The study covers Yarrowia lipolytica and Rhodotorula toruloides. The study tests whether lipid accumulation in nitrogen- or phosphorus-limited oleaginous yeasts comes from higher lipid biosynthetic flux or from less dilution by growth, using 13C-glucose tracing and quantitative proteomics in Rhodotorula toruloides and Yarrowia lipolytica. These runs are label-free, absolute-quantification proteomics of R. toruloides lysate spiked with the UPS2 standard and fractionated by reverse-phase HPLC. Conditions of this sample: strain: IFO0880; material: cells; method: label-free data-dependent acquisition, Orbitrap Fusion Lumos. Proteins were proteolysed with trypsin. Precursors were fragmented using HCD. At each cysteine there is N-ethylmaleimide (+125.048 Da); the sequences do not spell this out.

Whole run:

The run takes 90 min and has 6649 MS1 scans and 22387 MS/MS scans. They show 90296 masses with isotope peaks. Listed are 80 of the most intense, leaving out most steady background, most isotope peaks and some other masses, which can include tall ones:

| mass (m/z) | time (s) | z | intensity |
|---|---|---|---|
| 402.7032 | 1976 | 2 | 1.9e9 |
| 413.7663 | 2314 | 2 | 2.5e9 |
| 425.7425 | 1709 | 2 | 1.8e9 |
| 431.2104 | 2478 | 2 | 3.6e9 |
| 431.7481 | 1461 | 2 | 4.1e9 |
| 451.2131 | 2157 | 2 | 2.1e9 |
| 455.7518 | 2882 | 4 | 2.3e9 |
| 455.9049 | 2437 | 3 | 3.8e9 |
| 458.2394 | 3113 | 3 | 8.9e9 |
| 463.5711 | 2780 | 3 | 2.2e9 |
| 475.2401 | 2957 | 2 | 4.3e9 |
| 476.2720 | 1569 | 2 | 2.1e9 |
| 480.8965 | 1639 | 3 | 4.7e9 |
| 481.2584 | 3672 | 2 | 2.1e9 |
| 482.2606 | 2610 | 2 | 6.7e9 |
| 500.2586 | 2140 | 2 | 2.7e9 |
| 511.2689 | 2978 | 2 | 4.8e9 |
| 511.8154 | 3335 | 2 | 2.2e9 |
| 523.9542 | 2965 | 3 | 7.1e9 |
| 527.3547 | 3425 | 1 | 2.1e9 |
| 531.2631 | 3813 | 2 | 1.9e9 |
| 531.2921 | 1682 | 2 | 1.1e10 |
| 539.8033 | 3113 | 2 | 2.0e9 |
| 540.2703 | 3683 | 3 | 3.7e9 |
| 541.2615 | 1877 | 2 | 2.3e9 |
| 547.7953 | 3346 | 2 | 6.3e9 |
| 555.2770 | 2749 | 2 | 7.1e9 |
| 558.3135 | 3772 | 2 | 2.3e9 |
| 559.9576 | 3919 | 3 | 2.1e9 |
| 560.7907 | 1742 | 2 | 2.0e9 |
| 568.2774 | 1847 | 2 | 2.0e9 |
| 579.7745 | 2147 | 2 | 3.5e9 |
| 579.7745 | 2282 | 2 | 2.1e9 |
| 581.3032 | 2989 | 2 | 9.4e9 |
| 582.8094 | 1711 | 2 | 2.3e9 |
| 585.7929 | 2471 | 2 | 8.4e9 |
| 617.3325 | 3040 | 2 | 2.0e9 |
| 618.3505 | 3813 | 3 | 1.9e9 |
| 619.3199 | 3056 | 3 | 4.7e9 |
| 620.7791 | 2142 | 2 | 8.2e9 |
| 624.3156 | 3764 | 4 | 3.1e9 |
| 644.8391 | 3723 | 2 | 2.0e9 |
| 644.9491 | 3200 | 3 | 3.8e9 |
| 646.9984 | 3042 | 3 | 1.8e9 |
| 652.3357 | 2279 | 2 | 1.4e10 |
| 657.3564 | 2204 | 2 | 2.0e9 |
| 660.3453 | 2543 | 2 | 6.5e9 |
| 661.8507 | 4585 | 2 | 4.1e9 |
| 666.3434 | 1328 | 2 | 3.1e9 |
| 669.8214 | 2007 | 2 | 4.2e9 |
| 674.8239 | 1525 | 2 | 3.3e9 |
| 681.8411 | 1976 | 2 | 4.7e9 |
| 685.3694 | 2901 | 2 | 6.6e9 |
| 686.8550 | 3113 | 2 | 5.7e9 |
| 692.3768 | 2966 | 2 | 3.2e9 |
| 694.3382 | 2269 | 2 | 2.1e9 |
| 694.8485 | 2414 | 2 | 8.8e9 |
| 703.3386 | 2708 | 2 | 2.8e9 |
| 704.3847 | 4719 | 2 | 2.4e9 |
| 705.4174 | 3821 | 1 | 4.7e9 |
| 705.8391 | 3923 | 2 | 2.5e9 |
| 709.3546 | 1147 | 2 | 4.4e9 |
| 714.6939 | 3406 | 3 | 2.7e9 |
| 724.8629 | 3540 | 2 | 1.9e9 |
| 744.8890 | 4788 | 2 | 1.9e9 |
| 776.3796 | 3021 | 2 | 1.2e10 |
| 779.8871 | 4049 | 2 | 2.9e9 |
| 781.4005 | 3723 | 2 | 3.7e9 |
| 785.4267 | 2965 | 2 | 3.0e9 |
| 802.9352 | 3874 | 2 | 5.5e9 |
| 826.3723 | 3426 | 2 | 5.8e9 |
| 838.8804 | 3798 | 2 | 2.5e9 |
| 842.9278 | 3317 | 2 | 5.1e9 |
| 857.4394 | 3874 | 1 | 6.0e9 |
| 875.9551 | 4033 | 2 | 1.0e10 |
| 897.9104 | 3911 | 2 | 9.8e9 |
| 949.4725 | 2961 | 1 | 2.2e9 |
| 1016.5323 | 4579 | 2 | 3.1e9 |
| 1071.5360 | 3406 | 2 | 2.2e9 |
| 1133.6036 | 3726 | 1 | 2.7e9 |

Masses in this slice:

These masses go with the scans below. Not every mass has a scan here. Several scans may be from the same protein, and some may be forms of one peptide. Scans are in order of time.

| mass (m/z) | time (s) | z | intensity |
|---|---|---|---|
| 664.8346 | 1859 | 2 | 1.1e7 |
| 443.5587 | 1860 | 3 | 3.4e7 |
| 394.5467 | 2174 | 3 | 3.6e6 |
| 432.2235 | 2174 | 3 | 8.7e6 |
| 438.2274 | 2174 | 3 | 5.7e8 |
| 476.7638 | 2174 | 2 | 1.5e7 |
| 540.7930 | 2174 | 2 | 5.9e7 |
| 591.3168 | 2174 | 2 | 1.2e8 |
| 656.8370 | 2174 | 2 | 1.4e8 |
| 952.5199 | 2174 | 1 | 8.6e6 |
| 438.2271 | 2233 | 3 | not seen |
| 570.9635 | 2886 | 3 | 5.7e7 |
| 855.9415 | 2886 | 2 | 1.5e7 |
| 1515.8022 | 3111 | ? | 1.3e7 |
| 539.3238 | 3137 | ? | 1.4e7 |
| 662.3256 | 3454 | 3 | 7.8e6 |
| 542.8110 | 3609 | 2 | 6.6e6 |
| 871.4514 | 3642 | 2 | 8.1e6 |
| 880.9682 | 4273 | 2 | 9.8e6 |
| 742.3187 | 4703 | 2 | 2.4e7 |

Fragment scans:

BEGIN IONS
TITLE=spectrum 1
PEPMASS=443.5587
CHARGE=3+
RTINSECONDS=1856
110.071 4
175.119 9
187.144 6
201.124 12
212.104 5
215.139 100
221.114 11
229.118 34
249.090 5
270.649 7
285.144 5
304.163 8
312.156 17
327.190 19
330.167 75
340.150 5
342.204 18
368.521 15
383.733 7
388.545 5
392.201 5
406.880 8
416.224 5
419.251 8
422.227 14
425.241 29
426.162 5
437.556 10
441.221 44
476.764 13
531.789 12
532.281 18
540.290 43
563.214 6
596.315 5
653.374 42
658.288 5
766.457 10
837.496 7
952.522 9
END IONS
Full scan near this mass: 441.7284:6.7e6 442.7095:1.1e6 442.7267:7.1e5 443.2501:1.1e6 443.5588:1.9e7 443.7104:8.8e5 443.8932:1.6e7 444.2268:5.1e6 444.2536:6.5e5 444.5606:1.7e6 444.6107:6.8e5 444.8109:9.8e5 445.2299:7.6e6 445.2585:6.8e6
Matched peaks: y1 +R (175.119), y2 +E (304.163), y3 +H (441.221), y3^2 (221.114), y4 +V (540.290), y4^2 (270.649), y5 +L (653.374), y5^2 (327.190), y6 +I (766.457), y6^2 (383.733), y7 +A (837.496), y7^2 (419.251), y8 +D (952.522), y8^2 (476.764), b2 +M[Oxidation]T (249.090), b5 +QDA (563.214), y9-18^2 (531.789), y9-17^2 (532.281), b6-18 (658.288), precursor-64^3 (422.227), precursor-18^3 (437.556), immonium H (110.071)
Assignment: M[Oxidation]TQDAILVHER - high

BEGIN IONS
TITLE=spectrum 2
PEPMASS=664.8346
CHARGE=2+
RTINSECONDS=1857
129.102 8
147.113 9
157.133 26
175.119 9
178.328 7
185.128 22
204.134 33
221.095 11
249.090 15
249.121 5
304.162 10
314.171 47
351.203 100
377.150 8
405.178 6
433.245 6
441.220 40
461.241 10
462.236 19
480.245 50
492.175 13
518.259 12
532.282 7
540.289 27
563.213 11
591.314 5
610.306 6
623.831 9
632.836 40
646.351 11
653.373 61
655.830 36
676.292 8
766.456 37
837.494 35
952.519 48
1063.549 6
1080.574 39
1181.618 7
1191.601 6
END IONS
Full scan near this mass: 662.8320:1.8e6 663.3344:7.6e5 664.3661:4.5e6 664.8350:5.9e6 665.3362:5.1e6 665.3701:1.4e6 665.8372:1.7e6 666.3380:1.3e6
The same neutral mass as scan 1, in a different charge state and at about the same time. Recurring here: that scan's y1, y2, y3, y4, y5, y6, y7 and y8.
Matched peaks: y1 +R (175.119), y2 +E (304.162), y3 +H (441.220), y4 +V (540.289), y5 +L (653.373), y6 +I (766.456), y7 +A (837.494), y8 +D (952.519), y9 +Q (1080.574), y10 +T (1181.618), y10^2 (591.314), b2 +M[Oxidation]T (249.090), b3 +Q (377.150), b4 +D (492.175), b5 +A (563.213), b6 +I (676.292), y9-17 (1063.549), y9-17^2 (532.282), a2 (221.095), precursor-64^2 (632.836), precursor-18^2 (655.830), internal AI-28 (157.133), internal AI (185.128)
Assignment: M[Oxidation]TQDAILVHER - high

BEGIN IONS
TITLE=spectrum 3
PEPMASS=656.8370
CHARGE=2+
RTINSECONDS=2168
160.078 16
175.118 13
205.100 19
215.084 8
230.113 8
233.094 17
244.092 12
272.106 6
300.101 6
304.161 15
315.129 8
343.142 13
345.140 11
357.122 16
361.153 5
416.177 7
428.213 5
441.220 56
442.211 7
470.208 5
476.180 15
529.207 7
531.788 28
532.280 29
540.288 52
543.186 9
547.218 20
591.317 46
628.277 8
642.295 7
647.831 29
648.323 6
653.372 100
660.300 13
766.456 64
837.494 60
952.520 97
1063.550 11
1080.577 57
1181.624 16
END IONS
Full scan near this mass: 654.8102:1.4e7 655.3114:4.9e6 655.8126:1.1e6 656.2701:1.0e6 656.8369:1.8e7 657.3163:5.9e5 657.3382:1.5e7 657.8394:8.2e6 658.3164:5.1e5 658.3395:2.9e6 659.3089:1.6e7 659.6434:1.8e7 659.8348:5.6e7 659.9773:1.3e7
Against scan 1, the neutral mass is about 15.99 Da lighter. The peaks in common include that scan's y1, y2, y3, y4, y5, y6, y7 and y8. Shifted by that mass: that scan's b2 to 233.094, b5 to 547.218.
Matched peaks: y1 +R (175.118), y2 +E (304.161), y3 +H (441.220), y4 +V (540.288), y5 +L (653.372), y6 +I (766.456), y7 +A (837.494), y8 +D (952.520), y9 +Q (1080.577), y10 +T (1181.624), y10^2 (591.317), b2 +MT (233.094), b3 +Q (361.153), b4 +D (476.180), b5 +A (547.218), b6 +I (660.300), y9-17 (1063.550), y9-18^2 (531.788), y9-17^2 (532.280), b2-18 (215.084), b3-18 (343.142), b5-18 (529.207), b6-18 (642.295), a2 (205.100), precursor-18^2 (647.831), precursor-17^2 (648.323), internal TQ (230.113), internal QD (244.092), internal QDA (315.129), internal TQD (345.140), internal TQDA (416.177), internal QDAI (428.213)
Assignment: MTQDAILVHER - high

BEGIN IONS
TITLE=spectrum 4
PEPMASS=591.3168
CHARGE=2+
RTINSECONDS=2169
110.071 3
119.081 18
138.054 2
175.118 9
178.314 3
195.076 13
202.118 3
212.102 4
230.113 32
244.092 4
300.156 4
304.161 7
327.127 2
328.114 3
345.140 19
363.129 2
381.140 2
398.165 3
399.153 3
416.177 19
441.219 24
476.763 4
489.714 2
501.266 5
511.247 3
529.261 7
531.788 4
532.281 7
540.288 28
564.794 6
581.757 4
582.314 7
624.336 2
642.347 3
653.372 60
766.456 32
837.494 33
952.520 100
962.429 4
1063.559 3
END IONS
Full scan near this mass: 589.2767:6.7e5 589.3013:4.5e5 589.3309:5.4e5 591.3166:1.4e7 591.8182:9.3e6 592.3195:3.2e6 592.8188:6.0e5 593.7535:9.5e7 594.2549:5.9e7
Against scan 3, the neutral mass is about 131.04 Da lighter. The two peak together, so the shorter may have broken off the longer in the ion source. The peaks in common include scan 3's y1, y2, y3, y4, y5, y6, y7 and y8. Shifted by that mass: that scan's b3 to 230.113 (b2 here), b4 to 345.140 (b3 here), b5 to 416.177 (b4 here), b6 to 529.261 (b5 here).
Matched peaks: y1 +R (175.118), y2 +E (304.161), y3 +H (441.219), y4 +V (540.288), y5 +L (653.372), y6 +I (766.456), y7 +A (837.494), y8 +D (952.520), y8^2 (476.763), b2 +TQ (230.113), b3 +D (345.140), b4 +A (416.177), b5 +I (529.261), b6 +L (642.347), y9-17 (1063.559), y9-18^2 (531.788), y9-17^2 (532.281), b2-18 (212.102), b3-18 (327.127), b3-17 (328.114), b4-18 (398.165), b4-17 (399.153), b5-18 (511.247), b6-18 (624.336), a2 (202.118), a5 (501.266), precursor-18^2 (582.314), internal QD (244.092), internal DAI (300.156), immonium H (110.071)
Assignment: TQDAILVHER - high

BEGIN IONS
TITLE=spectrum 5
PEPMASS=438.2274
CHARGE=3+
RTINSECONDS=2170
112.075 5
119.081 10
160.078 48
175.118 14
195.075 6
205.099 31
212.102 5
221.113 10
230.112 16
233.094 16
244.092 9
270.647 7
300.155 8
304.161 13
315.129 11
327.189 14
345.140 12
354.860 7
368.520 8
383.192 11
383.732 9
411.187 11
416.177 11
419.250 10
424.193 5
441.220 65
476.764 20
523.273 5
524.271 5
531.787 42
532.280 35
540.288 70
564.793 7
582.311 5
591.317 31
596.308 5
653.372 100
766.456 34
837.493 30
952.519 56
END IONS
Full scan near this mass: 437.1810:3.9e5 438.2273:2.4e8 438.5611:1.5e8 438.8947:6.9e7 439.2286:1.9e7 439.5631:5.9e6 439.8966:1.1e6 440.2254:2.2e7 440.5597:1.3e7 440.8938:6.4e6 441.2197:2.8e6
The same neutral mass as scan 3, at another charge and at about the same time. Recurring here: that scan's y2, y3, y4, y5, y6, y7, y8 and y10^2.
Matched peaks: y1 +R (175.118), y2 +E (304.161), y3 +H (441.220), y3^2 (221.113), y4 +V (540.288), y4^2 (270.647), y5 +L (653.372), y5^2 (327.189), y6 +I (766.456), y6^2 (383.732), y7 +A (837.493), y7^2 (419.250), y8 +D (952.519), y8^2 (476.764), y10^2 +TQ (591.317), b2 +MT (233.094), y3-17 (424.193), y9-18^2 (531.787), y9-17^2 (532.280), y10-18^2 (582.311), a2 (205.099), internal TQ-18 (212.102), internal TQ (230.112), internal QD (244.092), internal DAI (300.155), internal QDA (315.129), internal TQD (345.140), internal TQDA (416.177)
Assignment: MTQDAILVHER - high

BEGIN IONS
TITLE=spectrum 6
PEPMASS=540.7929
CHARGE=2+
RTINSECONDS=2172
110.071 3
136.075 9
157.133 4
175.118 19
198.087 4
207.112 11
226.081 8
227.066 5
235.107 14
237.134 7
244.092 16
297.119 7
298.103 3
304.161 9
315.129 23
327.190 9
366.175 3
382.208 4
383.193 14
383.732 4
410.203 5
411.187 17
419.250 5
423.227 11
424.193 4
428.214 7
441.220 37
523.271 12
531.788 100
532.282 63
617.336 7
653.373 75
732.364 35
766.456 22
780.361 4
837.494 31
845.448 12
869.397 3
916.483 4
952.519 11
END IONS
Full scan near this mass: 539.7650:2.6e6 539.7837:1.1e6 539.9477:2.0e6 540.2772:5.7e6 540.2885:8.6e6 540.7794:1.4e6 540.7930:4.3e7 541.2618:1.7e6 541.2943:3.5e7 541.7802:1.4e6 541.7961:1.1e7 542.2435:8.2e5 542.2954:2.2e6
Against scan 4, this peptide measures about 101.05 Da lighter. The two peak together, so the shorter may have broken off the longer in the ion source. Recurring here: scan 4's y1, y2, y3, y5, y6, y7 and y8. Moved by the same mass: that scan's b3 to 244.092 (b2 here), b4 to 315.129 (b3 here), b5 to 428.214 (b4 here).
Matched peaks: y1 +R (175.118), y2 +E (304.161), y3 +H (441.220), y5 +LV (653.373), y5^2 (327.190), y6 +I (766.456), y6^2 (383.732), y7 +A (837.494), y7^2 (419.250), y8 +D (952.519), b2 +QD (244.092), b3 +A (315.129), b4 +I (428.214), y3-17 (424.193), b2-18 (226.081), b2-17 (227.066), b3-18 (297.119), b3-17 (298.103), b4-18 (410.203), b4-17 (411.187), precursor-18^2 (531.788), precursor-17^2 (532.282), internal VH (237.134), internal VHE (366.175), immonium H (110.071)
Assignment: QDAILVHER - high

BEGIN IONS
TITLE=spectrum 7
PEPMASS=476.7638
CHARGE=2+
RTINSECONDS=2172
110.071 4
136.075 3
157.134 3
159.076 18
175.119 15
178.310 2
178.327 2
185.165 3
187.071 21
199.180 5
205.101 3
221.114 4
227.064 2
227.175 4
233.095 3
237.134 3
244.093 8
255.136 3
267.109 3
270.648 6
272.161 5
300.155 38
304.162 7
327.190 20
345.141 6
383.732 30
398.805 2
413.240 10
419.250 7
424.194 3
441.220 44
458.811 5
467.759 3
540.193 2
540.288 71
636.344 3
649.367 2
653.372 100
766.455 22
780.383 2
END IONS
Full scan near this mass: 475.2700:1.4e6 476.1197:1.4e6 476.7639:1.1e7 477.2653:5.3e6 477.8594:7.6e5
Compared with scan 6, the neutral mass is about 128.06 Da lighter. The two peak together, so the shorter may have broken off the longer in the ion source. Shared peaks include scan 6's y1, y2, y3, y5, y5^2, y6, y6^2 and y7^2. Shifted by that mass: scan 6's b3 to 187.071 (b2 here), b4 to 300.155 (b3 here).
Matched peaks: y1 +R (175.119), y2 +E (304.162), y3 +H (441.220), y4 +V (540.288), y4^2 (270.648), y5 +L (653.372), y5^2 (327.190), y6 +I (766.455), y6^2 (383.732), y7^2 +A (419.250), b2 +DA (187.071), b3 +I (300.155), b4 +L (413.240), b6 +VH (649.367), y3-17 (424.194), y5-17 (636.344), a2 (159.076), a3 (272.161), precursor-18^2 (467.759), internal IL-28 (199.180), internal IL (227.175), internal VH (237.134), internal HE (267.109), immonium H (110.071)
Assignment: DAILVHER - high

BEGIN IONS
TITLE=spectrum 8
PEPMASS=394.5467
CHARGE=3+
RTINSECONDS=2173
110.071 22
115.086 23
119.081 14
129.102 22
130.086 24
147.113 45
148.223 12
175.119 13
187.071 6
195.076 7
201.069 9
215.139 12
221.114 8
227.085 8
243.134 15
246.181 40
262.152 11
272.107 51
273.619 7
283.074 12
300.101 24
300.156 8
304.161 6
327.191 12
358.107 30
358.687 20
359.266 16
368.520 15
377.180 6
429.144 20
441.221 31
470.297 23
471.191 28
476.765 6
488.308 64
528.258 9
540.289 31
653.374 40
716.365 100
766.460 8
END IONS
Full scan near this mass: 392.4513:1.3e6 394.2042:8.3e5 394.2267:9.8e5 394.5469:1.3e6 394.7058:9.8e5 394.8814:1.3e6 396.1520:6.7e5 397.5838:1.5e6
Same neutral mass as scan 4, in a different charge state and at about the same time. The peaks in common include scan 4's y1, y2, y3, y4, y5, y6 and y8^2.
Matched peaks: y1 +R (175.119), y2 +E (304.161), y3 +H (441.221), y3^2 (221.114), y4 +V (540.289), y5 +L (653.374), y5^2 (327.191), y6 +I (766.460), y8^2 +DA (476.765), internal DAI (300.156), immonium H (110.071)
Assignment: TQDAILVHER - high

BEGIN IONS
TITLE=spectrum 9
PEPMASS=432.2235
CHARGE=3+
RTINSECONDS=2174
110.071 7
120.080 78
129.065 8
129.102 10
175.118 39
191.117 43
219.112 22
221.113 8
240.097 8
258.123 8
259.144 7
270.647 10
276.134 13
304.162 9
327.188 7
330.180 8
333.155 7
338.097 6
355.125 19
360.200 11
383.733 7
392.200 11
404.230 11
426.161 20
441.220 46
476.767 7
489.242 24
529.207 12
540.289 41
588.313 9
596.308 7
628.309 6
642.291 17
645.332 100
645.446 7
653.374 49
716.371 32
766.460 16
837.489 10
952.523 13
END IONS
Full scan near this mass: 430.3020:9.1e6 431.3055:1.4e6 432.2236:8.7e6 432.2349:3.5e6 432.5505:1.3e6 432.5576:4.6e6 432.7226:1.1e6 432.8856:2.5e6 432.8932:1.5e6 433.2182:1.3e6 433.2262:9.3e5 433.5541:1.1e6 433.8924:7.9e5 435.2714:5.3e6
Against scan 3, this peptide measures about 18.01 Da lighter. Shared peaks include scan 3's y1, y2, y3, y4, y5, y6, y7 and y8. Shifted by that mass: scan 3's b5 to 529.207, b6 to 642.291.
Matched peaks: y1 +R (175.118), y2 +E (304.162), y3 +H (441.220), y3^2 (221.113), y4 +V (540.289), y4^2 (270.647), y5 +L (653.374), y5^2 (327.188), y6 +I (766.460), y6^2 (383.733), y7 +A (837.489), y8 +D (952.523), y8^2 (476.767), b5 (529.207), b6 +I (642.291), immonium H (110.071)
Assignment: MT[Dehydrated]QDAILVHER - fairly high

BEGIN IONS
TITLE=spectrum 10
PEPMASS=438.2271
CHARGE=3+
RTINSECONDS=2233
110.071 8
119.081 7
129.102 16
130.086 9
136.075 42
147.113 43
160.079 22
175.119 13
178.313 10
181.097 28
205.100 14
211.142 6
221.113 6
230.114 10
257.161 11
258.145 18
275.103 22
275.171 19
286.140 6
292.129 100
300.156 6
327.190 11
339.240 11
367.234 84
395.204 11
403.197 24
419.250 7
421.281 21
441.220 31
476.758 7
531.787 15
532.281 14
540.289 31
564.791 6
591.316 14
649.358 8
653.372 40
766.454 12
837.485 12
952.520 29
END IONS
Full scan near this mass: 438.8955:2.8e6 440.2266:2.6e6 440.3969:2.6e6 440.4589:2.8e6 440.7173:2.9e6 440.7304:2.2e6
The same neutral mass as scan 3, at another charge. Shared peaks include that scan's y1, y3, y4, y5, y6, y7, y8 and y10^2.
Matched peaks: y1 +R (175.119), y3 +HE (441.220), y3^2 (221.113), y4 +V (540.289), y5 +L (653.372), y5^2 (327.190), y6 +I (766.454), y7 +A (837.485), y7^2 (419.250), y8 +D (952.520), y8^2 (476.758), y10^2 +TQ (591.316), y9-18^2 (531.787), y9-17^2 (532.281), a2 (205.100), internal DAI (300.156), immonium H (110.071)
Assignment: MTQDAILVHER - high

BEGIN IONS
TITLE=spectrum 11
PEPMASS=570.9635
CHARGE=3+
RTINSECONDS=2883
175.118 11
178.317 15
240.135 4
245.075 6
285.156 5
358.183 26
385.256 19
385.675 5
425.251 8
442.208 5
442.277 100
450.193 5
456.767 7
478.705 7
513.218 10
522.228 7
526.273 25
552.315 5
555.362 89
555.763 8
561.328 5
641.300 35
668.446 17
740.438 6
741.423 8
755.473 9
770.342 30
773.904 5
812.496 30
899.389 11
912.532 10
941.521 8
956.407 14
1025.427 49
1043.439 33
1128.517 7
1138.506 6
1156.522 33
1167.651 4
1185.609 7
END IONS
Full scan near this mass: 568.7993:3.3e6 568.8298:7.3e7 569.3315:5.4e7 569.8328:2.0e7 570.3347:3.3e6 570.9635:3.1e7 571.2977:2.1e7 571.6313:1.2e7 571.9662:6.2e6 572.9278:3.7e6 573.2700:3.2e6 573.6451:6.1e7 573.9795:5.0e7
Matched peaks: y1 +R (175.118), y3 +PI (385.256), y4 +G (442.277), y5 +I (555.362), y6 +L (668.446), y7 +S (755.473), y8 +G (812.496), y11 +DEE (1185.609), b3 +RSN (358.183), b5 +PA (526.273), b6 +D (641.300), b7 +E (770.342), b7^2 (385.675), b8 +E (899.389), b8^2 (450.193), b9 +G (956.407), b9^2 (478.705), b10 +S (1043.439), b10^2 (522.228), b11 +L (1156.522), y4-17 (425.251), b10-18 (1025.427), b10-18^2 (513.218), b11-18 (1138.506), internal DE (245.075)
Assignment: RSNPADEEGSLIGPIR - high

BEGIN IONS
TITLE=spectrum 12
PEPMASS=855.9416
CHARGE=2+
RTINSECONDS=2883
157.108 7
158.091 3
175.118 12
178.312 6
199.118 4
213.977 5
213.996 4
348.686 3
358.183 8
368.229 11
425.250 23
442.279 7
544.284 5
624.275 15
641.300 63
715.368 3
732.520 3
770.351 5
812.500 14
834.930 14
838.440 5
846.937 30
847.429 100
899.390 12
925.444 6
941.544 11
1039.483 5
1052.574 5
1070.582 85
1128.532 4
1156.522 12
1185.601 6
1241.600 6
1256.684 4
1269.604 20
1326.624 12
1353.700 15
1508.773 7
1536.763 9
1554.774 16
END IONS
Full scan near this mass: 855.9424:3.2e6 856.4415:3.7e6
The same neutral mass as scan 11, in a different charge state and at about the same time. Shared peaks include scan 11's b6, b7, b8, b11, y1, y4, y8 and y11.
Matched peaks: y1 +R (175.118), y4 +GPI (442.279), y8 (812.500), y9 +E (941.544), y10 +E (1070.582), y11 +D (1185.601), y13 +PA (1353.700), y15 +SN (1554.774), b3 +RSN (358.183), b6 +PAD (641.300), b7 +E (770.351), b8 +E (899.390), b11 +GSL (1156.522), b12 +I (1269.604), b13 +G (1326.624), b15 +PI (1536.763), y1-18 (157.108), y1-17 (158.091), y3-17 (368.229), y4-17 (425.250), y10-18 (1052.574), b6-17 (624.275), a11 (1128.532), a15 (1508.773), precursor-18^2 (846.937), precursor-17^2 (847.429)
Assignment: RSNPADEEGSLIGPIR - high

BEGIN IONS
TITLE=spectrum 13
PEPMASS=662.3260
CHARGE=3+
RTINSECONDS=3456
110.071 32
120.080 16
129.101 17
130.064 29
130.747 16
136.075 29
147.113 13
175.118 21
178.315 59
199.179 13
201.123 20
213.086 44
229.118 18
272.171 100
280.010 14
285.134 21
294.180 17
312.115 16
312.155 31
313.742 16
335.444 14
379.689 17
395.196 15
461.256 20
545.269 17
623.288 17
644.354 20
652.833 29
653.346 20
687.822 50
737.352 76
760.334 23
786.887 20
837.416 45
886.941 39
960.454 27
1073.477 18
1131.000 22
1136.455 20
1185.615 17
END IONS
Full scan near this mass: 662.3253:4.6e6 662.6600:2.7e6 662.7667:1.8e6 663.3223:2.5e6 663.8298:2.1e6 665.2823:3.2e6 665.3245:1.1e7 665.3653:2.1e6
Matched peaks: y1 +R (175.118), y5 (623.288), y6 +H (760.334), y8 +TV (960.454), y12^2 (687.822), y13^2 +V (737.352), y14^2 +V (786.887), y15^2 +T (837.416), y16^2 +V (886.941), b2 +PD (213.086), b3 +V (312.155), b4-18 (395.196), internal VT (201.123), internal EV (229.118), immonium H (110.071)
Assignment: PDVTVVGEEVTVHSMTER - high

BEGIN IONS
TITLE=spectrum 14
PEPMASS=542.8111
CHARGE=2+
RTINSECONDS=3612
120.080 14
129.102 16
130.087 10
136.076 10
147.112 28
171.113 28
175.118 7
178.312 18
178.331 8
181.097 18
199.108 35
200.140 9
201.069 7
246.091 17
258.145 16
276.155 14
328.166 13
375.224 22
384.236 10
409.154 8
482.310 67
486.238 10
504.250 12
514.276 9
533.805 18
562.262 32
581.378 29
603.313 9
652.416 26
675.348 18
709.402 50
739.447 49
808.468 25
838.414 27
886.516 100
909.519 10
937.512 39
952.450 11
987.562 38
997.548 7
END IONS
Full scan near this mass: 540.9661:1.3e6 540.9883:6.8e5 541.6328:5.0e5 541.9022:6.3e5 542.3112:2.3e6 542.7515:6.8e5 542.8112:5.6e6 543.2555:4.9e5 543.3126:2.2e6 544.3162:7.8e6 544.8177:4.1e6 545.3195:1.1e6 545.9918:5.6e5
Matched peaks: y1 +R (175.118), y4 +PLP (482.310), y5 +V (581.378), y6 +A (652.416), y7 +S (739.447), y8 +F (886.516), y9 +T (987.562), b2 +PT (199.108), b5 +FSA (504.250), b6 +V (603.313), b2-18 (181.097), b3-18 (328.166), b5-18 (486.238), a2 (171.113), precursor-18^2 (533.805), internal SAV (258.145), immonium F (120.080)
Assignment: PTFSAVPLPR - high

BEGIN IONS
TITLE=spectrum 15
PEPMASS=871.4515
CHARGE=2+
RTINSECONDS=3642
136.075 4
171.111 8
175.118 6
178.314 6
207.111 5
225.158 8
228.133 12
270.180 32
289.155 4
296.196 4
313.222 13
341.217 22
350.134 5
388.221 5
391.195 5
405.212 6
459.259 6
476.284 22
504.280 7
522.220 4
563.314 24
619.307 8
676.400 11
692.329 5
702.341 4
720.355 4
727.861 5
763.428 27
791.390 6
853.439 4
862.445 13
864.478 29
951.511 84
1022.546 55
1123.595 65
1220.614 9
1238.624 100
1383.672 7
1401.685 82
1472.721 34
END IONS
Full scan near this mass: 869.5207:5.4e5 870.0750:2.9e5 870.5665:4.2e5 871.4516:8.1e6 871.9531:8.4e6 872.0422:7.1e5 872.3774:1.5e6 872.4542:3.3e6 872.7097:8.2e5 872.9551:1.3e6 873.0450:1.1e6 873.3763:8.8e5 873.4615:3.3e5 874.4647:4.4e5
Matched peaks: y1 +R (175.118), y4 +STL (476.284), y5 +S (563.314), y6 +I (676.400), y7 +S (763.428), y8 +T (864.478), y9 +S (951.511), y10 +A (1022.546), y11 +T (1123.595), y12 +D (1238.624), y13 +Y (1401.685), y14 +A (1472.721), b2 +LG (171.111), b3 +V (270.180), b4 +A (341.217), b5 +Y (504.280), b6 +D (619.307), b7 +T (720.355), b8 +A (791.390), y4-17 (459.259), y12-18 (1220.614), y13-18 (1383.672), y14-18^2 (727.861), b7-18 (702.341), a4 (313.222), precursor-18^2 (862.445), internal GVA (228.133), internal AYD (350.134), internal GVAY (391.195), immonium Y (136.075)
Assignment: LGVAYDTASTSISSTLR - high

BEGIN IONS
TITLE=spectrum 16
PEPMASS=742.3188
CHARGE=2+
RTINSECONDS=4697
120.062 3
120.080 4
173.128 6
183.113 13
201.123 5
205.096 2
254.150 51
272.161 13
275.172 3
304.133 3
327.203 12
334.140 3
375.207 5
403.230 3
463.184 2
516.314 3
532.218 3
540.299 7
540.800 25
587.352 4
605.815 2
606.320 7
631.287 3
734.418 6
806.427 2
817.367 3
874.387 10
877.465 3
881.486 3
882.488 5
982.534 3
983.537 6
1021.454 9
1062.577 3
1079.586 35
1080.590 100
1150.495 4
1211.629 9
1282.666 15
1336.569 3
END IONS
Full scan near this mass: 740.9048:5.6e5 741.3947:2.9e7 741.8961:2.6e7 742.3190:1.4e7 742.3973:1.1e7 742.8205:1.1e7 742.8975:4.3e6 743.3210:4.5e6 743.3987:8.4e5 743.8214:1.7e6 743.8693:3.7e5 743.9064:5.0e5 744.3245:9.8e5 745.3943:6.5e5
Matched peaks: y3 +ECR (532.218), y4 +V (631.287), y5 +W (817.367), y6 +G (874.387), y7 +F (1021.454), y8 +E (1150.495), y10 +GE (1336.569), b2 +FG (205.096), b3 +E (334.140), b4 +E (463.184), immonium F (120.080)
Assignment: FGEEFGWVECR - fairly high
Looks chimeric with: VTAMPTFFAIQAGK, charge 2, m/z 741.39; its peaks: b2 (201.123), b3 (272.161), y3 (275.172), y4 (403.230), y5 (516.314), y6 (587.352), y7 (734.418), y8 (881.486), y9 (982.534), y10 (1079.586)

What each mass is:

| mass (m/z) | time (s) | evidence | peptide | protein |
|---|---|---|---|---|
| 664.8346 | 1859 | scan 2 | M[Oxidation]TQDAILVHER | asparagine synthase (glutamine-hydrolyzing) (A0A2T0A6F3) |
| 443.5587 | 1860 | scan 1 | M[Oxidation]TQDAILVHER | asparagine synthase (glutamine-hydrolyzing) (A0A2T0A6F3) |
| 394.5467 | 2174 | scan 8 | TQDAILVHER | asparagine synthase (glutamine-hydrolyzing) (A0A2T0A6F3) |
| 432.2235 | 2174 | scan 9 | MT[Dehydrated]QDAILVHER | asparagine synthase (glutamine-hydrolyzing) (A0A2T0A6F3) |
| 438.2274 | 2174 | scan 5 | MTQDAILVHER | asparagine synthase (glutamine-hydrolyzing) (A0A2T0A6F3) |
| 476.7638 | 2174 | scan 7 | DAILVHER | asparagine synthase (glutamine-hydrolyzing) (A0A2T0A6F3) |
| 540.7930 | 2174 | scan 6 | QDAILVHER | asparagine synthase (glutamine-hydrolyzing) (A0A2T0A6F3) |
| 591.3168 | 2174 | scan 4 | TQDAILVHER | asparagine synthase (glutamine-hydrolyzing) (A0A2T0A6F3) |
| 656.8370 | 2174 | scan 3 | MTQDAILVHER | asparagine synthase (glutamine-hydrolyzing) (A0A2T0A6F3) |
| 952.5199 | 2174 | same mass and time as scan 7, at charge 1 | DAILVHER | asparagine synthase (glutamine-hydrolyzing) (A0A2T0A6F3) |
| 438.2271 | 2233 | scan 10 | MTQDAILVHER | asparagine synthase (glutamine-hydrolyzing) (A0A2T0A6F3) |
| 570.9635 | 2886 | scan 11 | RSNPADEEGSLIGPIR | dynamin GTPase (A0A0K3CRS7) |
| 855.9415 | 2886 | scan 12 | RSNPADEEGSLIGPIR | dynamin GTPase (A0A0K3CRS7) |
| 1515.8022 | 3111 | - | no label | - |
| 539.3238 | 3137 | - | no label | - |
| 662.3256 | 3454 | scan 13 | PDVTVVGEEVTVHSMTER | Exosome complex component RRP45 (A0A0K3CLT8) |
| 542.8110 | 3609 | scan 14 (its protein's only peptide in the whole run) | PTFSAVPLPR | Proteophosphoglycan ppg4 (A0A2T0A579) (rests on one peptide) |
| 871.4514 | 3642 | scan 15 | LGVAYDTASTSISSTLR | dynamin GTPase (A0A0K3CRS7) |
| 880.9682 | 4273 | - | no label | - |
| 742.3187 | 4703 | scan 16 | FGEEFGWVECR | Exosome complex component RRP45 (A0A0K3CLT8) |

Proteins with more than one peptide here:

- Scans 1, 2, 3, 4, 5, 6, 7, 8, 9 and 10: 4 peptides of asparagine synthase (glutamine-hydrolyzing) (AAT19DRAFT_15137, A0A2T0A6F3). These scans cover residues 41-51 of its 605 residues.
- Scans 11, 12 and 15: 2 peptides of dynamin GTPase (FGENESH: predicted gene_16.92, A0A0K3CRS7). These scans cover residues 100-116 and 469-484 of its 950 residues.
- Scans 13 and 16: 2 peptides of Exosome complex component RRP45 (FGENESH: predicted gene_7.417, A0A0K3CLT8). These scans cover residues 40-50 and 187-204 of its 1036 residues.